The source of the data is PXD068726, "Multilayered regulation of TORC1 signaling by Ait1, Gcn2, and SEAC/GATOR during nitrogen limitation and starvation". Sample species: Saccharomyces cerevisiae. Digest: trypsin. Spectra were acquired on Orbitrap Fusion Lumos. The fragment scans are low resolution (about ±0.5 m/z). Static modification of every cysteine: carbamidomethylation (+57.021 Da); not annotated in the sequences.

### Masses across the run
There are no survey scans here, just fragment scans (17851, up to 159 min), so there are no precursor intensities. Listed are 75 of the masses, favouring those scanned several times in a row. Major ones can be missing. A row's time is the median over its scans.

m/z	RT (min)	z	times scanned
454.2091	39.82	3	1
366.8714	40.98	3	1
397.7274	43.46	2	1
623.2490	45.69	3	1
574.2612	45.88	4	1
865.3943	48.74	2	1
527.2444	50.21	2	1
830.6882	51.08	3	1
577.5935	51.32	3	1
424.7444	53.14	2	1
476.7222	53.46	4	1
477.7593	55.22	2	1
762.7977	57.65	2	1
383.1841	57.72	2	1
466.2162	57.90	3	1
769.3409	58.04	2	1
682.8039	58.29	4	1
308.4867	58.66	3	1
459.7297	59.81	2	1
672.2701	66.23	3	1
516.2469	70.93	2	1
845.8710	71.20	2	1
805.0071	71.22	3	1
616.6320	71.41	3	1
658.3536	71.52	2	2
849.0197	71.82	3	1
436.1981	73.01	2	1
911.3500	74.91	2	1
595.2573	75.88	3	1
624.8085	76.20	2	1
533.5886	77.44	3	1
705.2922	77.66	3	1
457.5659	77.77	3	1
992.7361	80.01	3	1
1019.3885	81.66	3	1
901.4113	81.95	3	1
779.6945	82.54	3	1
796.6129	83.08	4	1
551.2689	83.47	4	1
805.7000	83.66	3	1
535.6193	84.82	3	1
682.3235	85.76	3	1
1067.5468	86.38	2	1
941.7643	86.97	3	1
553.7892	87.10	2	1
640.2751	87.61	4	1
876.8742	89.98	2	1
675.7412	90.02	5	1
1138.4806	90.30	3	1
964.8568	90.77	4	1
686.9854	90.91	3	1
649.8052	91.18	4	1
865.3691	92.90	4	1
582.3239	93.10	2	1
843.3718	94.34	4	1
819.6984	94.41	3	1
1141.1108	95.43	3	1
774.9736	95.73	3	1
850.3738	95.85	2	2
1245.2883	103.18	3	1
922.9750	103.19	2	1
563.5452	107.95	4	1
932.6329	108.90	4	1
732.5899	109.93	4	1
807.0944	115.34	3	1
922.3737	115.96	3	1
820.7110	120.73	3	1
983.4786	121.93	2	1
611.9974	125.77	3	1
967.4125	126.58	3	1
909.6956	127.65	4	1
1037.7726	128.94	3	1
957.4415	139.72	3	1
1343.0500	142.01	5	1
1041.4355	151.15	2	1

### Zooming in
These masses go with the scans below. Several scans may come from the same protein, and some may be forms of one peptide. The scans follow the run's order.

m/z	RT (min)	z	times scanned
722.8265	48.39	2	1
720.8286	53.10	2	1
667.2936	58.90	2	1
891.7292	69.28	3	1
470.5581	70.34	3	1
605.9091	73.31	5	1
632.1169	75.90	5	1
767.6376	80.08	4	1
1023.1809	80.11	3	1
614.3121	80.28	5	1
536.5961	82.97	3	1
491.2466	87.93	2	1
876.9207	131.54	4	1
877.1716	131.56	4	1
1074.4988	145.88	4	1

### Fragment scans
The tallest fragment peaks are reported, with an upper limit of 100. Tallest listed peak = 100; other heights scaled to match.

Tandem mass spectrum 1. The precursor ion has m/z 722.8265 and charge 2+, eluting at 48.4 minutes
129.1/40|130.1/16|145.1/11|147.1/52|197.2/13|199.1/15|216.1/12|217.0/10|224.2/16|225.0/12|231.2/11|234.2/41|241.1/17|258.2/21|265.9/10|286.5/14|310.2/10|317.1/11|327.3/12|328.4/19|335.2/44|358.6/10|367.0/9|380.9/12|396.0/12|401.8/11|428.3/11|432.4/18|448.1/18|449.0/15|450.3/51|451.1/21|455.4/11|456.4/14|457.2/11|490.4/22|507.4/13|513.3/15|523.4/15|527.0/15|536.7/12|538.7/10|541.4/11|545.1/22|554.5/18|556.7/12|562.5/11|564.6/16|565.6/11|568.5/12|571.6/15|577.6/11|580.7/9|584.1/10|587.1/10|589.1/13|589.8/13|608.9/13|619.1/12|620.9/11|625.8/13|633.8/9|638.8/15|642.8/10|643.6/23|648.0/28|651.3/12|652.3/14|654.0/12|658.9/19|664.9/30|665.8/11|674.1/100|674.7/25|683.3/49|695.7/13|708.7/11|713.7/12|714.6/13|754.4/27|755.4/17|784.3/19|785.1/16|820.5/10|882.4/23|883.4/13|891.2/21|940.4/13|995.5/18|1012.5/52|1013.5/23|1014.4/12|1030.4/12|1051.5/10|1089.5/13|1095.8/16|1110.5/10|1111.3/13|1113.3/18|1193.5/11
Fragment assignments:
129.1: y1-H2O
147.1: y1
234.2: y2
241.1: b2-NH3
258.2: b2
327.3: b3-H3PO4
335.2: y3
450.3: y4
451.1: y4 isotope
674.1: parent-H3PO4²⁺
754.4: b6
755.4: b6 isotope
784.3: b7-H3PO4
820.5: y7
882.4: b7
883.4: b7 isotope
995.5: b8
1012.5: b9-H3PO4
1013.5: b9-H3PO4 isotope
1089.5: y10-H3PO4
1110.5: b9
1193.5: b10-H2O
Proposed peptide: TRS(ph)EAEQIDTSK
Chance of being right: 70%
Next best: T(ph)RSEAEQIDTSK (25%)
Source protein: Condensin complex subunit 3 (YCG1, Q06680)

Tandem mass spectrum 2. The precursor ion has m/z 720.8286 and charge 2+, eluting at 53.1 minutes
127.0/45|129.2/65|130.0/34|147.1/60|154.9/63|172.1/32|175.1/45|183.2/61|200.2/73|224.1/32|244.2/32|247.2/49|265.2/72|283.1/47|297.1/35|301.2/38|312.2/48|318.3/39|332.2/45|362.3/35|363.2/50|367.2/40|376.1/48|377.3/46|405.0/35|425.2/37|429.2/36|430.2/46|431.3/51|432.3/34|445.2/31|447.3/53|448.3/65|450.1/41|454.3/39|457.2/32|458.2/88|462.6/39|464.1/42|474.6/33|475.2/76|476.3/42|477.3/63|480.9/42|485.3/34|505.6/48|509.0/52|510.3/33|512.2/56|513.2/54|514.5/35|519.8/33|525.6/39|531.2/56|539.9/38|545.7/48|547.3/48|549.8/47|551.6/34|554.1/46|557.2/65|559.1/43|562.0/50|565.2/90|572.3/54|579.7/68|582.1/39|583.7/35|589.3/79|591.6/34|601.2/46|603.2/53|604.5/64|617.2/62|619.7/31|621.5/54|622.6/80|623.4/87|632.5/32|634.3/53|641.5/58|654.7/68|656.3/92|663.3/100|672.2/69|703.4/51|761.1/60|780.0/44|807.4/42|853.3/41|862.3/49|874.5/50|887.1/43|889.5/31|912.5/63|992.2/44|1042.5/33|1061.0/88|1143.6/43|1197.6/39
Fragment assignments:
147.1: y1
172.1: a2
200.2: b2
283.1: b3-H3PO4
447.3: y4
589.3: y6
672.2: parent-H3PO4²⁺
862.3: y9
1143.6: y12-H3PO4
Proposed peptide: QAT(ph)PTTTAAANGEK
Chance of being right: 90%
Next best: QATPT(ph)TTAAANGEK (10%)
Source protein: Translation initiation factor eIF2B subunit delta (GCD2, P12754)

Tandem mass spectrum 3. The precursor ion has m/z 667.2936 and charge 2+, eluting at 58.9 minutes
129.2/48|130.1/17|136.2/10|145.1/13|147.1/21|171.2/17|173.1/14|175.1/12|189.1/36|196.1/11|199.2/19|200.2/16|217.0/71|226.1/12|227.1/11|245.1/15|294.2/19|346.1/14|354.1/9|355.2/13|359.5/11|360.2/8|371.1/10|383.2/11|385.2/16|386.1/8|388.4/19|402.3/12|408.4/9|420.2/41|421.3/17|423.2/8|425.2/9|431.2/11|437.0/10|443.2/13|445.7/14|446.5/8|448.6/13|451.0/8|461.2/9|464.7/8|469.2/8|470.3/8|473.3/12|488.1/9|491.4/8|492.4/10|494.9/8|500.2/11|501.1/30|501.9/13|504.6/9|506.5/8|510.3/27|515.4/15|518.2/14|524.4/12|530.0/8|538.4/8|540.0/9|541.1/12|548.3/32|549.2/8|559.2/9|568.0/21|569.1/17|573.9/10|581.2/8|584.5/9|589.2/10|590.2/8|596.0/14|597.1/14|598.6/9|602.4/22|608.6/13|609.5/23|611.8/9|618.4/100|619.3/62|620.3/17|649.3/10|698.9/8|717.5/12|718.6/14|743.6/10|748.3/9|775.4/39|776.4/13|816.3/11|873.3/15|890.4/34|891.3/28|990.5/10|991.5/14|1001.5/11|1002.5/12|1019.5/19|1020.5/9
Fragment assignments: no assignments
Proposed peptide: unidentified

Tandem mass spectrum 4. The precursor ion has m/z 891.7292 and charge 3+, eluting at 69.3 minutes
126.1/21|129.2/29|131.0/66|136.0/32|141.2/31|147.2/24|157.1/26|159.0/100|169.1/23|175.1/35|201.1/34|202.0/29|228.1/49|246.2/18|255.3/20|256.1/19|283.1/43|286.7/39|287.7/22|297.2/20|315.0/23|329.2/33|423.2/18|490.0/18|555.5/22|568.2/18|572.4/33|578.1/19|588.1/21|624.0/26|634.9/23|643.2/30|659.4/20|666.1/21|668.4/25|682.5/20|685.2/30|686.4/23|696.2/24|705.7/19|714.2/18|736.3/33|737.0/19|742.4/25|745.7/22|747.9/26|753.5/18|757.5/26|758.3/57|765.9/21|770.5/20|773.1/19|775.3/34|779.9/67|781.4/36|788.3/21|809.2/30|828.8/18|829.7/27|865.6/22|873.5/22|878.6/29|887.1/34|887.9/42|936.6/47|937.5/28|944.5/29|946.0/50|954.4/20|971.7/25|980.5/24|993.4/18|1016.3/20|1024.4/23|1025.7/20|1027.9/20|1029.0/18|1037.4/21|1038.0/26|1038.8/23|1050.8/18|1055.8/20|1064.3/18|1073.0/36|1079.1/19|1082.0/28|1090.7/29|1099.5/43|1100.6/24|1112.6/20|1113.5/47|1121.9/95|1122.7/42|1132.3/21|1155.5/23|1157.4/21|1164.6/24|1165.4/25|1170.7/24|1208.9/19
Fragment assignments:
131.0: a2
159.0: b2
175.1: y1
228.1: b3-H2O
246.2: b3
286.7: y5²⁺
315.0: b4-H2O
572.4: y5
742.4: y7-H3PO4
873.5: b18²⁺
936.6: y17²⁺
1024.4: y9
1050.8: b21²⁺ or b22-H3PO4²⁺
1073.0: y21-H3PO4²⁺
1099.5: b22²⁺
1112.6: b12-H2O
1121.9: y21²⁺
1170.7: y22²⁺
Proposed peptide: SASSPANADTDIQDSSTPSTS(ph)PSGRR at M+1
Chance of being right: 30%
Next best: SASSPANADTDIQDSST(ph)PSTSPSGRR at M+1 (25%); SASSPANADT(ph)DIQDSSTPSTSPSGRR at M+1 (10%); SASSPANADTDIQDSSTPST(ph)SPSGRR at M+1 (10%)
Source protein: Uncharacterized protein YEL043W (YEL043W, P32618), if the peptide is right

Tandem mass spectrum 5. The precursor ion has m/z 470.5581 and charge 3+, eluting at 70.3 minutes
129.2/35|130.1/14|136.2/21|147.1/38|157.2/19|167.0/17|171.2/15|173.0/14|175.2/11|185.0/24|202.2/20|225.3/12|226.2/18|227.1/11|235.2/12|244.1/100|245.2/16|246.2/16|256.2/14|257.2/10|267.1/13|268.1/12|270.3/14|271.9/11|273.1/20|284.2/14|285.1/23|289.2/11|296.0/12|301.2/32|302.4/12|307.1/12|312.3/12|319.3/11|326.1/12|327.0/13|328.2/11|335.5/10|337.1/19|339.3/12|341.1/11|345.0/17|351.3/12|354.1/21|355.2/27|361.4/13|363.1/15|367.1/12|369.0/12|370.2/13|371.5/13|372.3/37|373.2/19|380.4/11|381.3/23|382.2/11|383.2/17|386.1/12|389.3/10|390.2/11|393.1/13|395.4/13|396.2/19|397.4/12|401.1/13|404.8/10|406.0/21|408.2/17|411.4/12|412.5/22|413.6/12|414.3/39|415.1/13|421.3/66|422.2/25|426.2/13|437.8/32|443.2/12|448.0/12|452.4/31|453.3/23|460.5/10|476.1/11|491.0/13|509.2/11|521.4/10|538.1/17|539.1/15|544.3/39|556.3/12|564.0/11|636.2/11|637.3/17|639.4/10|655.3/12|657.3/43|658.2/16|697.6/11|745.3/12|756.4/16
Fragment assignments:
129.2: y1-H2O
147.1: y1
185.0: b2-NH3
202.2: b2
226.2: y2-H2O
244.1: y2
285.1: b3-H2O
372.3: b4-H3PO4
381.3: y3
437.8: parent-H3PO4³⁺
544.3: y4
639.4: y5-H2O
655.3: b7-H3PO4
657.3: y5
658.2: y5 isotope
756.4: y6
Proposed peptide: SNTS(ph)PSVLYHPK
Chance of being right: 50%
Next best: SNT(ph)SPSVLYHPK (30%); S(ph)NTSPSVLYHPK (10%); SNTSPS(ph)VLYHPK (5%)
Source protein: Protein NIS1 (NIS1, P53939)

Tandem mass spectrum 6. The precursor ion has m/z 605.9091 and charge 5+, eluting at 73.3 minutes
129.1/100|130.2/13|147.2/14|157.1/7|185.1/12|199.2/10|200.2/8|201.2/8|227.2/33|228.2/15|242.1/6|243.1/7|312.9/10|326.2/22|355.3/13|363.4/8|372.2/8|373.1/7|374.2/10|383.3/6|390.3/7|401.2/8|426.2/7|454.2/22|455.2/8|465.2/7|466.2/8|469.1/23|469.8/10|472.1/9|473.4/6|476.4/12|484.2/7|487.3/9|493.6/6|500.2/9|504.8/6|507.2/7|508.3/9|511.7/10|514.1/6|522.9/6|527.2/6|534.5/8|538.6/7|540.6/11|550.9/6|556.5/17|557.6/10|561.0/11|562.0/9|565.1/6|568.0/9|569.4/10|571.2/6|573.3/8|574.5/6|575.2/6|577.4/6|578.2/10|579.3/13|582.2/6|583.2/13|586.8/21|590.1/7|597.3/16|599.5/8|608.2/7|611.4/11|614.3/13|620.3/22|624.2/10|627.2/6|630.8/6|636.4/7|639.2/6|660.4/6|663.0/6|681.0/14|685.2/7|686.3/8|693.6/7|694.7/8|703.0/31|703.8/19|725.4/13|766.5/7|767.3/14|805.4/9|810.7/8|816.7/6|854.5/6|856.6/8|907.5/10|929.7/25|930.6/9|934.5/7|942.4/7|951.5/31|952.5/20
Fragment assignments:
129.1: y1-H2O
147.2: y1
242.1: y2-H2O
312.9: y5²⁺
363.4: y6²⁺
374.2: y3
401.2: b4-H3PO4
487.3: y4
500.2: b5-H3PO4
614.3: b6-H3PO4 or y16-H2O³⁺
703.0: y12²⁺
725.4: y6
767.3: y13²⁺
816.7: y14²⁺
854.5: y7
929.7: y16²⁺
942.4: b9-H3PO4
951.5: y8
952.5: y8 isotope
Proposed peptide: S(ph)DSEVNQEAKPEVKPEVKPETHINLK
Chance of being right: 60%
Next best: SDS(ph)EVNQEAKPEVKPEVKPETHINLK (35%)
Source protein: Ubiquitin-like protein SMT3 (SMT3, Q12306)

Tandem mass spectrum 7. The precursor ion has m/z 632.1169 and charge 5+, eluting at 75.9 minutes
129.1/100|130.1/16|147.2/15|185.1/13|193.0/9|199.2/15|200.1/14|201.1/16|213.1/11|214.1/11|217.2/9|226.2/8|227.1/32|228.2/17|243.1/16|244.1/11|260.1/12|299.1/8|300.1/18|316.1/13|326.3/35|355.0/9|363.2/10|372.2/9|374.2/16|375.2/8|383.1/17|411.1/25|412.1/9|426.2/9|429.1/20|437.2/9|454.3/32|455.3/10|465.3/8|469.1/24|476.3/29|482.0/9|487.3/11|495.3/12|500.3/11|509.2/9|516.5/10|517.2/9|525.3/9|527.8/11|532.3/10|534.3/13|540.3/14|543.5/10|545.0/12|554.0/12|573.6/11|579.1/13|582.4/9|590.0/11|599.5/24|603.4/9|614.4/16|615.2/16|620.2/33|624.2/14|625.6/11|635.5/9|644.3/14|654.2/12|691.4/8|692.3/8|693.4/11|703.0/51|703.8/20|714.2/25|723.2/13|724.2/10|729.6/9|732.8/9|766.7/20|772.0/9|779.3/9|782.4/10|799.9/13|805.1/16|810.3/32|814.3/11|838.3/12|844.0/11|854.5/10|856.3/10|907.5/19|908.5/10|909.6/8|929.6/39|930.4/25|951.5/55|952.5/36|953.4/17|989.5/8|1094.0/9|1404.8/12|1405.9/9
Fragment assignments:
129.1: y1-H2O
147.2: y1
201.1: b2-H3PO4
260.1: y2
299.1: b2
374.2: y3
487.3: y4
532.3: b5-H3PO4
620.2: y16³⁺
624.2: y5
703.0: y12²⁺
810.3: y21³⁺
854.5: y7
929.6: y16²⁺
951.5: y8
952.5: y8 isotope
1404.8: y12
1405.9: y12 isotope
Proposed peptide: MS(ph)DSEVNQEAKPEVKPEVKPETHINLK
Chance of being right: 95%
Next best: none
Source protein: Ubiquitin-like protein SMT3 (SMT3, Q12306)

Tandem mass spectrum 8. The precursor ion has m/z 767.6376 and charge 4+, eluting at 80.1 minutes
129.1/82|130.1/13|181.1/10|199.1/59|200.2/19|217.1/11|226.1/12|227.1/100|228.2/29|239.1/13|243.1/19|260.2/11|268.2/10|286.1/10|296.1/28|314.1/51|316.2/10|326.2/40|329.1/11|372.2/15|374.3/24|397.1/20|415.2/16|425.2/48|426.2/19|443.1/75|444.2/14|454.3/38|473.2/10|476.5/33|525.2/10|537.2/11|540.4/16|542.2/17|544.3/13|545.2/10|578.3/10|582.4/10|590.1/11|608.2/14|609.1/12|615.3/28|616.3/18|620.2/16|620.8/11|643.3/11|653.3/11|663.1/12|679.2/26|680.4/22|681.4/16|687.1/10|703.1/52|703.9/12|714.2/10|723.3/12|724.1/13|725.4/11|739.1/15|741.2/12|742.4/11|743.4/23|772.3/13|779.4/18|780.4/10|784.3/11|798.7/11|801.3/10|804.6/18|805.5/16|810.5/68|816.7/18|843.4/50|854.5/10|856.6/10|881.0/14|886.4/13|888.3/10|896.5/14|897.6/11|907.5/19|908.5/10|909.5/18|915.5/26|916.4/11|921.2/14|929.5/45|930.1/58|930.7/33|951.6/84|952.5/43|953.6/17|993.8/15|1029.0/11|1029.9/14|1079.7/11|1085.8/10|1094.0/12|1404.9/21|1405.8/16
Compared with scan 7, the neutral mass is about 89.03 Da lighter. The peaks in common include that scan's y2, y3, y7, y8, y12²⁺, y16²⁺ and y21³⁺.
Fragment assignments:
129.1: y1-H2O
227.1: b2-H3PO4
260.2: y2
314.1: b3-H3PO4
374.3: y3
443.1: b4-H3PO4
444.2: b4-H3PO4 isotope
476.5: y8²⁺
542.2: b5-H3PO4
590.1: y10²⁺
703.1: y12²⁺
743.4: parent-H3PO4⁴⁺
784.3: b7-H3PO4
810.5: y21³⁺
816.7: y14²⁺
843.4: y22³⁺
854.5: y7
881.0: b15²⁺ or y15²⁺
896.5: b16-H3PO4²⁺
929.5: y16²⁺
951.6: y8
952.5: y8 isotope
993.8: y17²⁺
1029.0: y18²⁺
1079.7: y9
1094.0: y19²⁺
1404.9: y12 or b24²⁺
Proposed peptide: (ac)-S(ph)DSEVNQEAKPEVKPEVKPETHINLK
Chance of being right: 60%
Next best: (ac)-SDS(ph)EVNQEAKPEVKPEVKPETHINLK (35%)
Source protein: Ubiquitin-like protein SMT3 (SMT3, Q12306)

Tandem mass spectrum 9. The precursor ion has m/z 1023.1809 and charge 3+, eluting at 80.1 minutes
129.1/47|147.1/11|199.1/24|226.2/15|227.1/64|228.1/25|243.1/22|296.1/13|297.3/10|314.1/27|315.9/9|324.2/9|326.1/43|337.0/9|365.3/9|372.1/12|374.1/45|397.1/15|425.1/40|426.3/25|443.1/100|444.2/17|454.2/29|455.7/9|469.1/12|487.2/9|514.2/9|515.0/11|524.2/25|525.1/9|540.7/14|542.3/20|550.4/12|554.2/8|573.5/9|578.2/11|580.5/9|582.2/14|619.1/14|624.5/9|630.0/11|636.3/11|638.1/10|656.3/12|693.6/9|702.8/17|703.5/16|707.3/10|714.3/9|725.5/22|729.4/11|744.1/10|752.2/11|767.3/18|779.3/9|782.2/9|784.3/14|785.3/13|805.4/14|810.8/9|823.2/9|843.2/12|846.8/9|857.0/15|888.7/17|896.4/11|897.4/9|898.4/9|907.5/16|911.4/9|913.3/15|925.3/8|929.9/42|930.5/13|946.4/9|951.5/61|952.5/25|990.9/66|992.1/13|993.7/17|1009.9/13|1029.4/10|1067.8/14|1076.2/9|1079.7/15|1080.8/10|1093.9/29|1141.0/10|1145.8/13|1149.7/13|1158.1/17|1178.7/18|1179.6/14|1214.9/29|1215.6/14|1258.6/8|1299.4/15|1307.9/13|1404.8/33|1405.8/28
Relative to scan 7, the neutral mass is about 89.03 Da lighter. Recurring here: that scan's y1, y3, y4, y5, y8 and y16²⁺.
Fragment assignments:
129.1: y1-H2O
147.1: y1
227.1: b2-H2O
314.1: b3-H3PO4
374.1: y3
443.1: b4-H3PO4
444.2: b4-H3PO4 isotope
487.2: y4
542.3: b5-H3PO4
624.5: y5
656.3: b6-H3PO4
725.5: y6
767.3: y13²⁺
784.3: b7-H3PO4
896.4: b16-H3PO4²⁺
913.3: b8-H3PO4
929.9: y16²⁺
951.5: y8
952.5: y8 isotope
990.9: parent-H3PO4³⁺
993.7: y17²⁺
1029.4: y18²⁺
1079.7: y9
1080.8: y9 isotope
1093.9: y19²⁺
1178.7: y10
1179.6: y10 isotope
1214.9: y21²⁺
1404.8: y12 or b24²⁺
Proposed peptide: (ac)-SDS(ph)EVNQEAKPEVKPEVKPETHINLK
Chance of being right: 60%
Next best: (ac)-S(ph)DSEVNQEAKPEVKPEVKPETHINLK (40%)
Source protein: Ubiquitin-like protein SMT3 (SMT3, Q12306)

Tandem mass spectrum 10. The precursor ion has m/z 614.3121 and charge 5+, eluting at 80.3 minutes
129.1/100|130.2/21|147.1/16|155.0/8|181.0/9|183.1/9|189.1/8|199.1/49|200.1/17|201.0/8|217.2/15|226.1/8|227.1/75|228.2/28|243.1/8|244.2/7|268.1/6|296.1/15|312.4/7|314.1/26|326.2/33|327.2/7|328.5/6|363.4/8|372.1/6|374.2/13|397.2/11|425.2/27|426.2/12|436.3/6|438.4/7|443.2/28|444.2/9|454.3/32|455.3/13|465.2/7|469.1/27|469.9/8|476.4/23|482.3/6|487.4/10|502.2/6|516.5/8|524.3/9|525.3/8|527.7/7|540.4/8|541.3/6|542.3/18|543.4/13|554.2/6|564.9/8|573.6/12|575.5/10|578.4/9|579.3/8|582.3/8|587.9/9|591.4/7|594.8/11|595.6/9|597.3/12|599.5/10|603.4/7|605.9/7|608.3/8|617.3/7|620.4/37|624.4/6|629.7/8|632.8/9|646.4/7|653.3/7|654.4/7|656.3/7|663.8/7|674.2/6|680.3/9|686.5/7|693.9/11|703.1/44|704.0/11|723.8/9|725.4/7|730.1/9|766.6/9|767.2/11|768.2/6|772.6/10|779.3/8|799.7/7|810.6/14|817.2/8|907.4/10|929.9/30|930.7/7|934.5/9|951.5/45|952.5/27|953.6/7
Against scan 7, this peptide measures about 89.02 Da lighter. Shared peaks include that scan's y1, y3, y4, y5, y8, y12²⁺, y16²⁺ and y16³⁺.
Fragment assignments:
129.1: y1-H2O
147.1: y1
217.2: a2
227.1: b2-H2O
314.1: b3-H3PO4
363.4: y6²⁺
374.2: y3
443.2: b4-H3PO4
444.2: b4-H3PO4 isotope
476.4: y8²⁺
487.4: y4
542.3: b5-H3PO4
587.9: y15³⁺ or b15³⁺
594.8: parent-H3PO4⁵⁺
620.4: y16³⁺
624.4: y5
656.3: b6-H3PO4
703.1: y12²⁺
725.4: y6
767.2: y13²⁺
929.9: y16²⁺
934.5: y8-NH3
951.5: y8
952.5: y8 isotope
Proposed peptide: (ac)-SDS(ph)EVNQEAKPEVKPEVKPETHINLK
Chance of being right: 60%
Next best: (ac)-S(ph)DSEVNQEAKPEVKPEVKPETHINLK (35%)
Source protein: Ubiquitin-like protein SMT3 (SMT3, Q12306)

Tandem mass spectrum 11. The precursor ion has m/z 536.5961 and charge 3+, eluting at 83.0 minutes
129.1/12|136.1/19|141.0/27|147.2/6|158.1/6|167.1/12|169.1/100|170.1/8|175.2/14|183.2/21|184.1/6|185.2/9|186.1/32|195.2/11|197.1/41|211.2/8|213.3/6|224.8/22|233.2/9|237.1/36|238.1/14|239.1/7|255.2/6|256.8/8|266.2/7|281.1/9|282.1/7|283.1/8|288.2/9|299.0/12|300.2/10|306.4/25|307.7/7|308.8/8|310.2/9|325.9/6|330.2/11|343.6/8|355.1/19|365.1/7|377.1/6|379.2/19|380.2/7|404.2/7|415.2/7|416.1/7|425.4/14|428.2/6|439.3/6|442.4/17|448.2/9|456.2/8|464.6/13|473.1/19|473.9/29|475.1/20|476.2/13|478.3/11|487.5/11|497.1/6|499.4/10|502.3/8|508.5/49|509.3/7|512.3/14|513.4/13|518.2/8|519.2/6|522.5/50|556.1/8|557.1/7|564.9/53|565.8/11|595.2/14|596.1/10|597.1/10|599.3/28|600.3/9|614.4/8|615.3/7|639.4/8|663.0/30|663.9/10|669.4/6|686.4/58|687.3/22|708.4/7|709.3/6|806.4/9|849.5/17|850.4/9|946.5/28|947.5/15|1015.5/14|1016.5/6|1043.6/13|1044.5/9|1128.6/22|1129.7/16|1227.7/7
Fragment assignments:
136.1: Imm-Y
169.1: b2-NH3
175.2: y1
186.1: b2
213.3: y3²⁺
255.2: a3
256.8: y4²⁺
266.2: b3-NH3
283.1: b3
288.2: y2
425.4: y3 or y7²⁺
456.2: b9-H3PO4²⁺
473.9: y8²⁺
478.3: b5-NH3
508.5: y9-H3PO4²⁺
512.3: y4
564.9: y10-H3PO4²⁺
599.3: y5
600.3: y5 isotope
663.0: y12-H3PO4²⁺ or y11²⁺
669.4: y6-NH3
686.4: y6
687.3: y6 isotope
708.4: b13-H2O²⁺
849.5: y7
850.4: y7 isotope
946.5: y8
947.5: y8 isotope
1128.6: y10-H3PO4
1129.7: y10-H3PO4 isotope
1227.7: y11-H3PO4
Proposed peptide: ANPVIS(ph)PYSSSHLR
Chance of being right: 99%
Next best: none
Source protein: Uncharacterized protein YEL043W (YEL043W, P32618)

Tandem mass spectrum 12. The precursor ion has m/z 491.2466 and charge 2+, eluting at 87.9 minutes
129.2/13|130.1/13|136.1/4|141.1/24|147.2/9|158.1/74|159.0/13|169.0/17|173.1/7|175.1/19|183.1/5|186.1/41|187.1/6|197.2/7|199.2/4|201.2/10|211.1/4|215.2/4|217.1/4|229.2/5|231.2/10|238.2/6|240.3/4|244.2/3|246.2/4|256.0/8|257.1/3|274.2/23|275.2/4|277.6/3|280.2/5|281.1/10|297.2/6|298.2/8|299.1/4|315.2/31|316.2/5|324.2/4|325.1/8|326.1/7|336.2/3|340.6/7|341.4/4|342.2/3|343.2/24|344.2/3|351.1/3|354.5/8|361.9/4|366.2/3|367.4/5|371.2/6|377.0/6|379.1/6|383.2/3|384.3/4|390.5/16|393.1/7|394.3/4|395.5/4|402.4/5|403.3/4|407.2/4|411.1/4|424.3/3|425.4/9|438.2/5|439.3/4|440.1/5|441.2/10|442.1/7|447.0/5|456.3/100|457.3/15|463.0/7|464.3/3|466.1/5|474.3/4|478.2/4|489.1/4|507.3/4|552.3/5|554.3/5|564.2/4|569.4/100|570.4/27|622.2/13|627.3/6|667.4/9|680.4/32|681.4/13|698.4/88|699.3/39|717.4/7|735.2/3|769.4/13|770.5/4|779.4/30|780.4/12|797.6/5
Fragment assignments:
158.1: a2
169.0: b2-NH3
175.1: y1
186.1: b2
274.2: y2
297.2: b3-H2O
298.2: b3-NH3
315.2: b3
343.2: y3-H3PO4
441.2: y3
456.3: y4-H3PO4
457.3: y4-H3PO4 isotope
554.3: y4
569.4: y5-H3PO4
570.4: y5-H3PO4 isotope
667.4: y5
698.4: y6-H3PO4
699.3: y6-H3PO4 isotope
769.4: y7-H3PO4
770.5: y7-H3PO4 isotope
Proposed peptide: NAEIIS(ph)VR
Chance of being right: 99%
Next best: none
Source protein: Glycerophosphoinositol transporter 1 (GIT1, P25346)

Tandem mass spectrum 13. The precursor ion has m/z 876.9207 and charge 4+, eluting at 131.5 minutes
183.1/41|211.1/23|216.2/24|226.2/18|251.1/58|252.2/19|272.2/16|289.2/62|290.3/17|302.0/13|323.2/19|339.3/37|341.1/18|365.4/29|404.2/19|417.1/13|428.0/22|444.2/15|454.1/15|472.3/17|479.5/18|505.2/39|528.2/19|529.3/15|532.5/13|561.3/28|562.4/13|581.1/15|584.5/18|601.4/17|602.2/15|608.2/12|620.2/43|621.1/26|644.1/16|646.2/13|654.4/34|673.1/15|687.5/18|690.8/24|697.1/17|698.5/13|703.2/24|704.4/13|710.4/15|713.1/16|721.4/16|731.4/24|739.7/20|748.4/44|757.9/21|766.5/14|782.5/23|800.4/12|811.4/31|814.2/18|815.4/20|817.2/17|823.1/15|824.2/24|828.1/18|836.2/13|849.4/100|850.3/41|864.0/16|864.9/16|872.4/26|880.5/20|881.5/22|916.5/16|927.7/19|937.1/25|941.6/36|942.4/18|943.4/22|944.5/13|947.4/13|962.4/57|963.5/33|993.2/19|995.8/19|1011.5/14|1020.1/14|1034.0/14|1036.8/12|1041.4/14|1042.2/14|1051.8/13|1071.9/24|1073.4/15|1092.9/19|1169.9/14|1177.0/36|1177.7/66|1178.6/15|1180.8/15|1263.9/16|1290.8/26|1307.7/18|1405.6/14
Fragment assignments:
183.1: b3²⁺
251.1: b2
289.2: y2
404.2: y3
444.2: b4-H2O
505.2: y4
561.3: b5
562.4: b5 isotope
620.2: y5
654.4: b12-H3PO4²⁺
748.4: y6
811.4: b7
849.4: y7
850.3: y7 isotope
880.5: b8-H3PO4
881.5: y16²⁺
962.4: y8
963.5: y8 isotope
1073.4: y9-NH3
1307.7: b12-H3PO4
1405.6: b12
Proposed peptide: LHNPVSYS(ph)PSNEPIQPSSSLLSQLTQDTDNR
Chance of being right: 90%
Next best: LHNPVSYSPS(ph)NEPIQPSSSLLSQLTQDTDNR (5%)
Source protein: Uncharacterized protein YEL043W (YEL043W, P32618)

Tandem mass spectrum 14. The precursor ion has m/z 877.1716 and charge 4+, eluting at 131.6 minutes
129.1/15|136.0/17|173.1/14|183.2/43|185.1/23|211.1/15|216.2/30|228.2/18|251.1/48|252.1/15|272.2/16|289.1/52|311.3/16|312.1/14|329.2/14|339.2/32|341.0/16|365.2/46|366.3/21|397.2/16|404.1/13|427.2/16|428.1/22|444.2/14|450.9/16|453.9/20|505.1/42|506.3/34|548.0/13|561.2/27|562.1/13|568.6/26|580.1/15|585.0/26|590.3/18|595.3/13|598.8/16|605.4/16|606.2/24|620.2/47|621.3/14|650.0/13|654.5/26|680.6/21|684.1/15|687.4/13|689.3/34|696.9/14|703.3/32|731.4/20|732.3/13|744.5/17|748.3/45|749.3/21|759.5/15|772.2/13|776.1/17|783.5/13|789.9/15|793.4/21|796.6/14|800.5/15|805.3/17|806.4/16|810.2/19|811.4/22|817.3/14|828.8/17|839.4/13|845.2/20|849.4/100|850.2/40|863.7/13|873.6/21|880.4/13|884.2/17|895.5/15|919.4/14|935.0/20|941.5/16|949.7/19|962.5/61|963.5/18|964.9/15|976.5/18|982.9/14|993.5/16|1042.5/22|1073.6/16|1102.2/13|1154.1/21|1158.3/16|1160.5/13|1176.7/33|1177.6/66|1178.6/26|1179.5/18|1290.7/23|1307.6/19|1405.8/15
Fragment assignments:
136.0: Imm-Y
183.2: b3²⁺
251.1: b2
289.1: y2
365.2: b3
404.1: y3
444.2: b4-H2O
505.1: y4
561.2: b5
562.1: b5 isotope
620.2: y5
621.3: y5 isotope
654.5: b12-H3PO4²⁺
703.3: b12²⁺
748.3: y6
749.3: y6 isotope
759.5: b14-H3PO4²⁺
793.4: b7-H2O
811.4: b7
849.4: y7
850.2: y7 isotope
880.4: b8-H3PO4
962.5: y8
963.5: y8 isotope
1160.5: y10-NH3
1177.6: y10
1290.7: y11
1307.6: b12-H3PO4
Proposed peptide: LHNPVSYS(ph)PSNEPIQPSSSLLSQLTQDTDNR at M+1
Chance of being right: 85%
Next best: LHNPVSYSPS(ph)NEPIQPSSSLLSQLTQDTDNR at M+1 (5%)
Source protein: Uncharacterized protein YEL043W (YEL043W, P32618)

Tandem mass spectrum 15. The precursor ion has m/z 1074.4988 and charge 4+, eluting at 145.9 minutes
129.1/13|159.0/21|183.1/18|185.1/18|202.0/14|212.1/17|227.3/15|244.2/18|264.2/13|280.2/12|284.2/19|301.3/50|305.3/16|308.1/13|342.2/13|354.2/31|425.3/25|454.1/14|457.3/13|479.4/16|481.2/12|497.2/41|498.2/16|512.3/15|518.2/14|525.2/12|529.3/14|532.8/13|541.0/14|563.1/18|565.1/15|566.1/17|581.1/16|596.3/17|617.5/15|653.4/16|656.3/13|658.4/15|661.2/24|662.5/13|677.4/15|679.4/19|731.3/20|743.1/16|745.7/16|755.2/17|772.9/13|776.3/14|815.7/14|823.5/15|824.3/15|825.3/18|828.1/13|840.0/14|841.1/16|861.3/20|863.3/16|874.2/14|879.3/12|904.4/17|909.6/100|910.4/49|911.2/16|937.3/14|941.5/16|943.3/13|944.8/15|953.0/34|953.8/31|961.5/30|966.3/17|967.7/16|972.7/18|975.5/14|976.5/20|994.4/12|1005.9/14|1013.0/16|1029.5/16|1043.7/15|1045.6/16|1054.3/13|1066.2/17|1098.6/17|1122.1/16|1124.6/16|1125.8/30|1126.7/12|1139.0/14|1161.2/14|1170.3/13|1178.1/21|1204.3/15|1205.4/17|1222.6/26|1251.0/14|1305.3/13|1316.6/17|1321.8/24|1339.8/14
Fragment assignments:
159.0: Imm-W
244.2: y2
301.3: y3
354.2: b3-H3PO4
425.3: b4-H3PO4
497.2: y5
498.2: y5 isotope
596.3: y6
776.3: b7-H3PO4
861.3: b15-H3PO4²⁺ or y15²⁺
874.2: b7
909.6: y16²⁺
953.0: y17²⁺
961.5: y9
1124.6: y10
1139.0: b19²⁺
Proposed peptide: S(ph)FHASS(ph)PPFNSIWNSNTNQLSPPLEEQYHLDVPVGPK at M+1
Chance of being right: 60%
Next best: SFHAS(ph)S(ph)PPFNSIWNSNTNQLSPPLEEQYHLDVPVGPK at M+1 (15%); S(ph)FHAS(ph)SPPFNSIWNSNTNQLSPPLEEQYHLDVPVGPK at M+1 (5%)
Source protein: Uncharacterized protein YEL043W (YEL043W, P32618), if the peptide is right

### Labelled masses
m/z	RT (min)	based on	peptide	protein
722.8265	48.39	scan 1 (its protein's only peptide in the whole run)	TRS(ph)EAEQIDTSK (site uncertain)	YCG1 (rests on one peptide)
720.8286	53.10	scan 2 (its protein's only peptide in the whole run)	QAT(ph)PTTTAAANGEK (site uncertain)	GCD2 (rests on one peptide)
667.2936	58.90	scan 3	not assigned	-
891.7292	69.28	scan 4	SASSPANADTDIQDSSTPSTS(ph)PSGRR at M+1 (only a guess)	YEL043W, if the peptide is right
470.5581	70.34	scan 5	SNTS(ph)PSVLYHPK (site uncertain)	NIS1
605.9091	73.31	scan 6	S(ph)DSEVNQEAKPEVKPEVKPETHINLK (site uncertain)	SMT3
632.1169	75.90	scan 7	MS(ph)DSEVNQEAKPEVKPEVKPETHINLK	SMT3
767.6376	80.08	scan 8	(ac)-S(ph)DSEVNQEAKPEVKPEVKPETHINLK (site uncertain)	SMT3
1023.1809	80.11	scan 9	(ac)-SDS(ph)EVNQEAKPEVKPEVKPETHINLK (site uncertain)	SMT3
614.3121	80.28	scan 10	(ac)-SDS(ph)EVNQEAKPEVKPEVKPETHINLK (site uncertain)	SMT3
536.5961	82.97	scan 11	ANPVIS(ph)PYSSSHLR	YEL043W
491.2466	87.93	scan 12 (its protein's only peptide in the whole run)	NAEIIS(ph)VR	GIT1 (rests on one peptide)
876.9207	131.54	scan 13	LHNPVSYS(ph)PSNEPIQPSSSLLSQLTQDTDNR (site uncertain)	YEL043W
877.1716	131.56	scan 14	LHNPVSYS(ph)PSNEPIQPSSSLLSQLTQDTDNR at M+1 (site uncertain)	YEL043W
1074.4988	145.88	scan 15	S(ph)FHASS(ph)PPFNSIWNSNTNQLSPPLEEQYHLDVPVGPK at M+1 (uncertain)	YEL043W, if the peptide is right

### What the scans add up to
- Scans 6, 7, 8, 9 and 10: 2 peptides of Ubiquitin-like protein SMT3 (SMT3, Q12306). These scans cover residues 1-27 of its 101 residues.
- Scans 11, 13 and 14: 2 peptides of Uncharacterized protein YEL043W (YEL043W, P32618). These scans cover residues 548-578 and 716-729 of its 956 residues. Scans 4 and 15 may belong here too.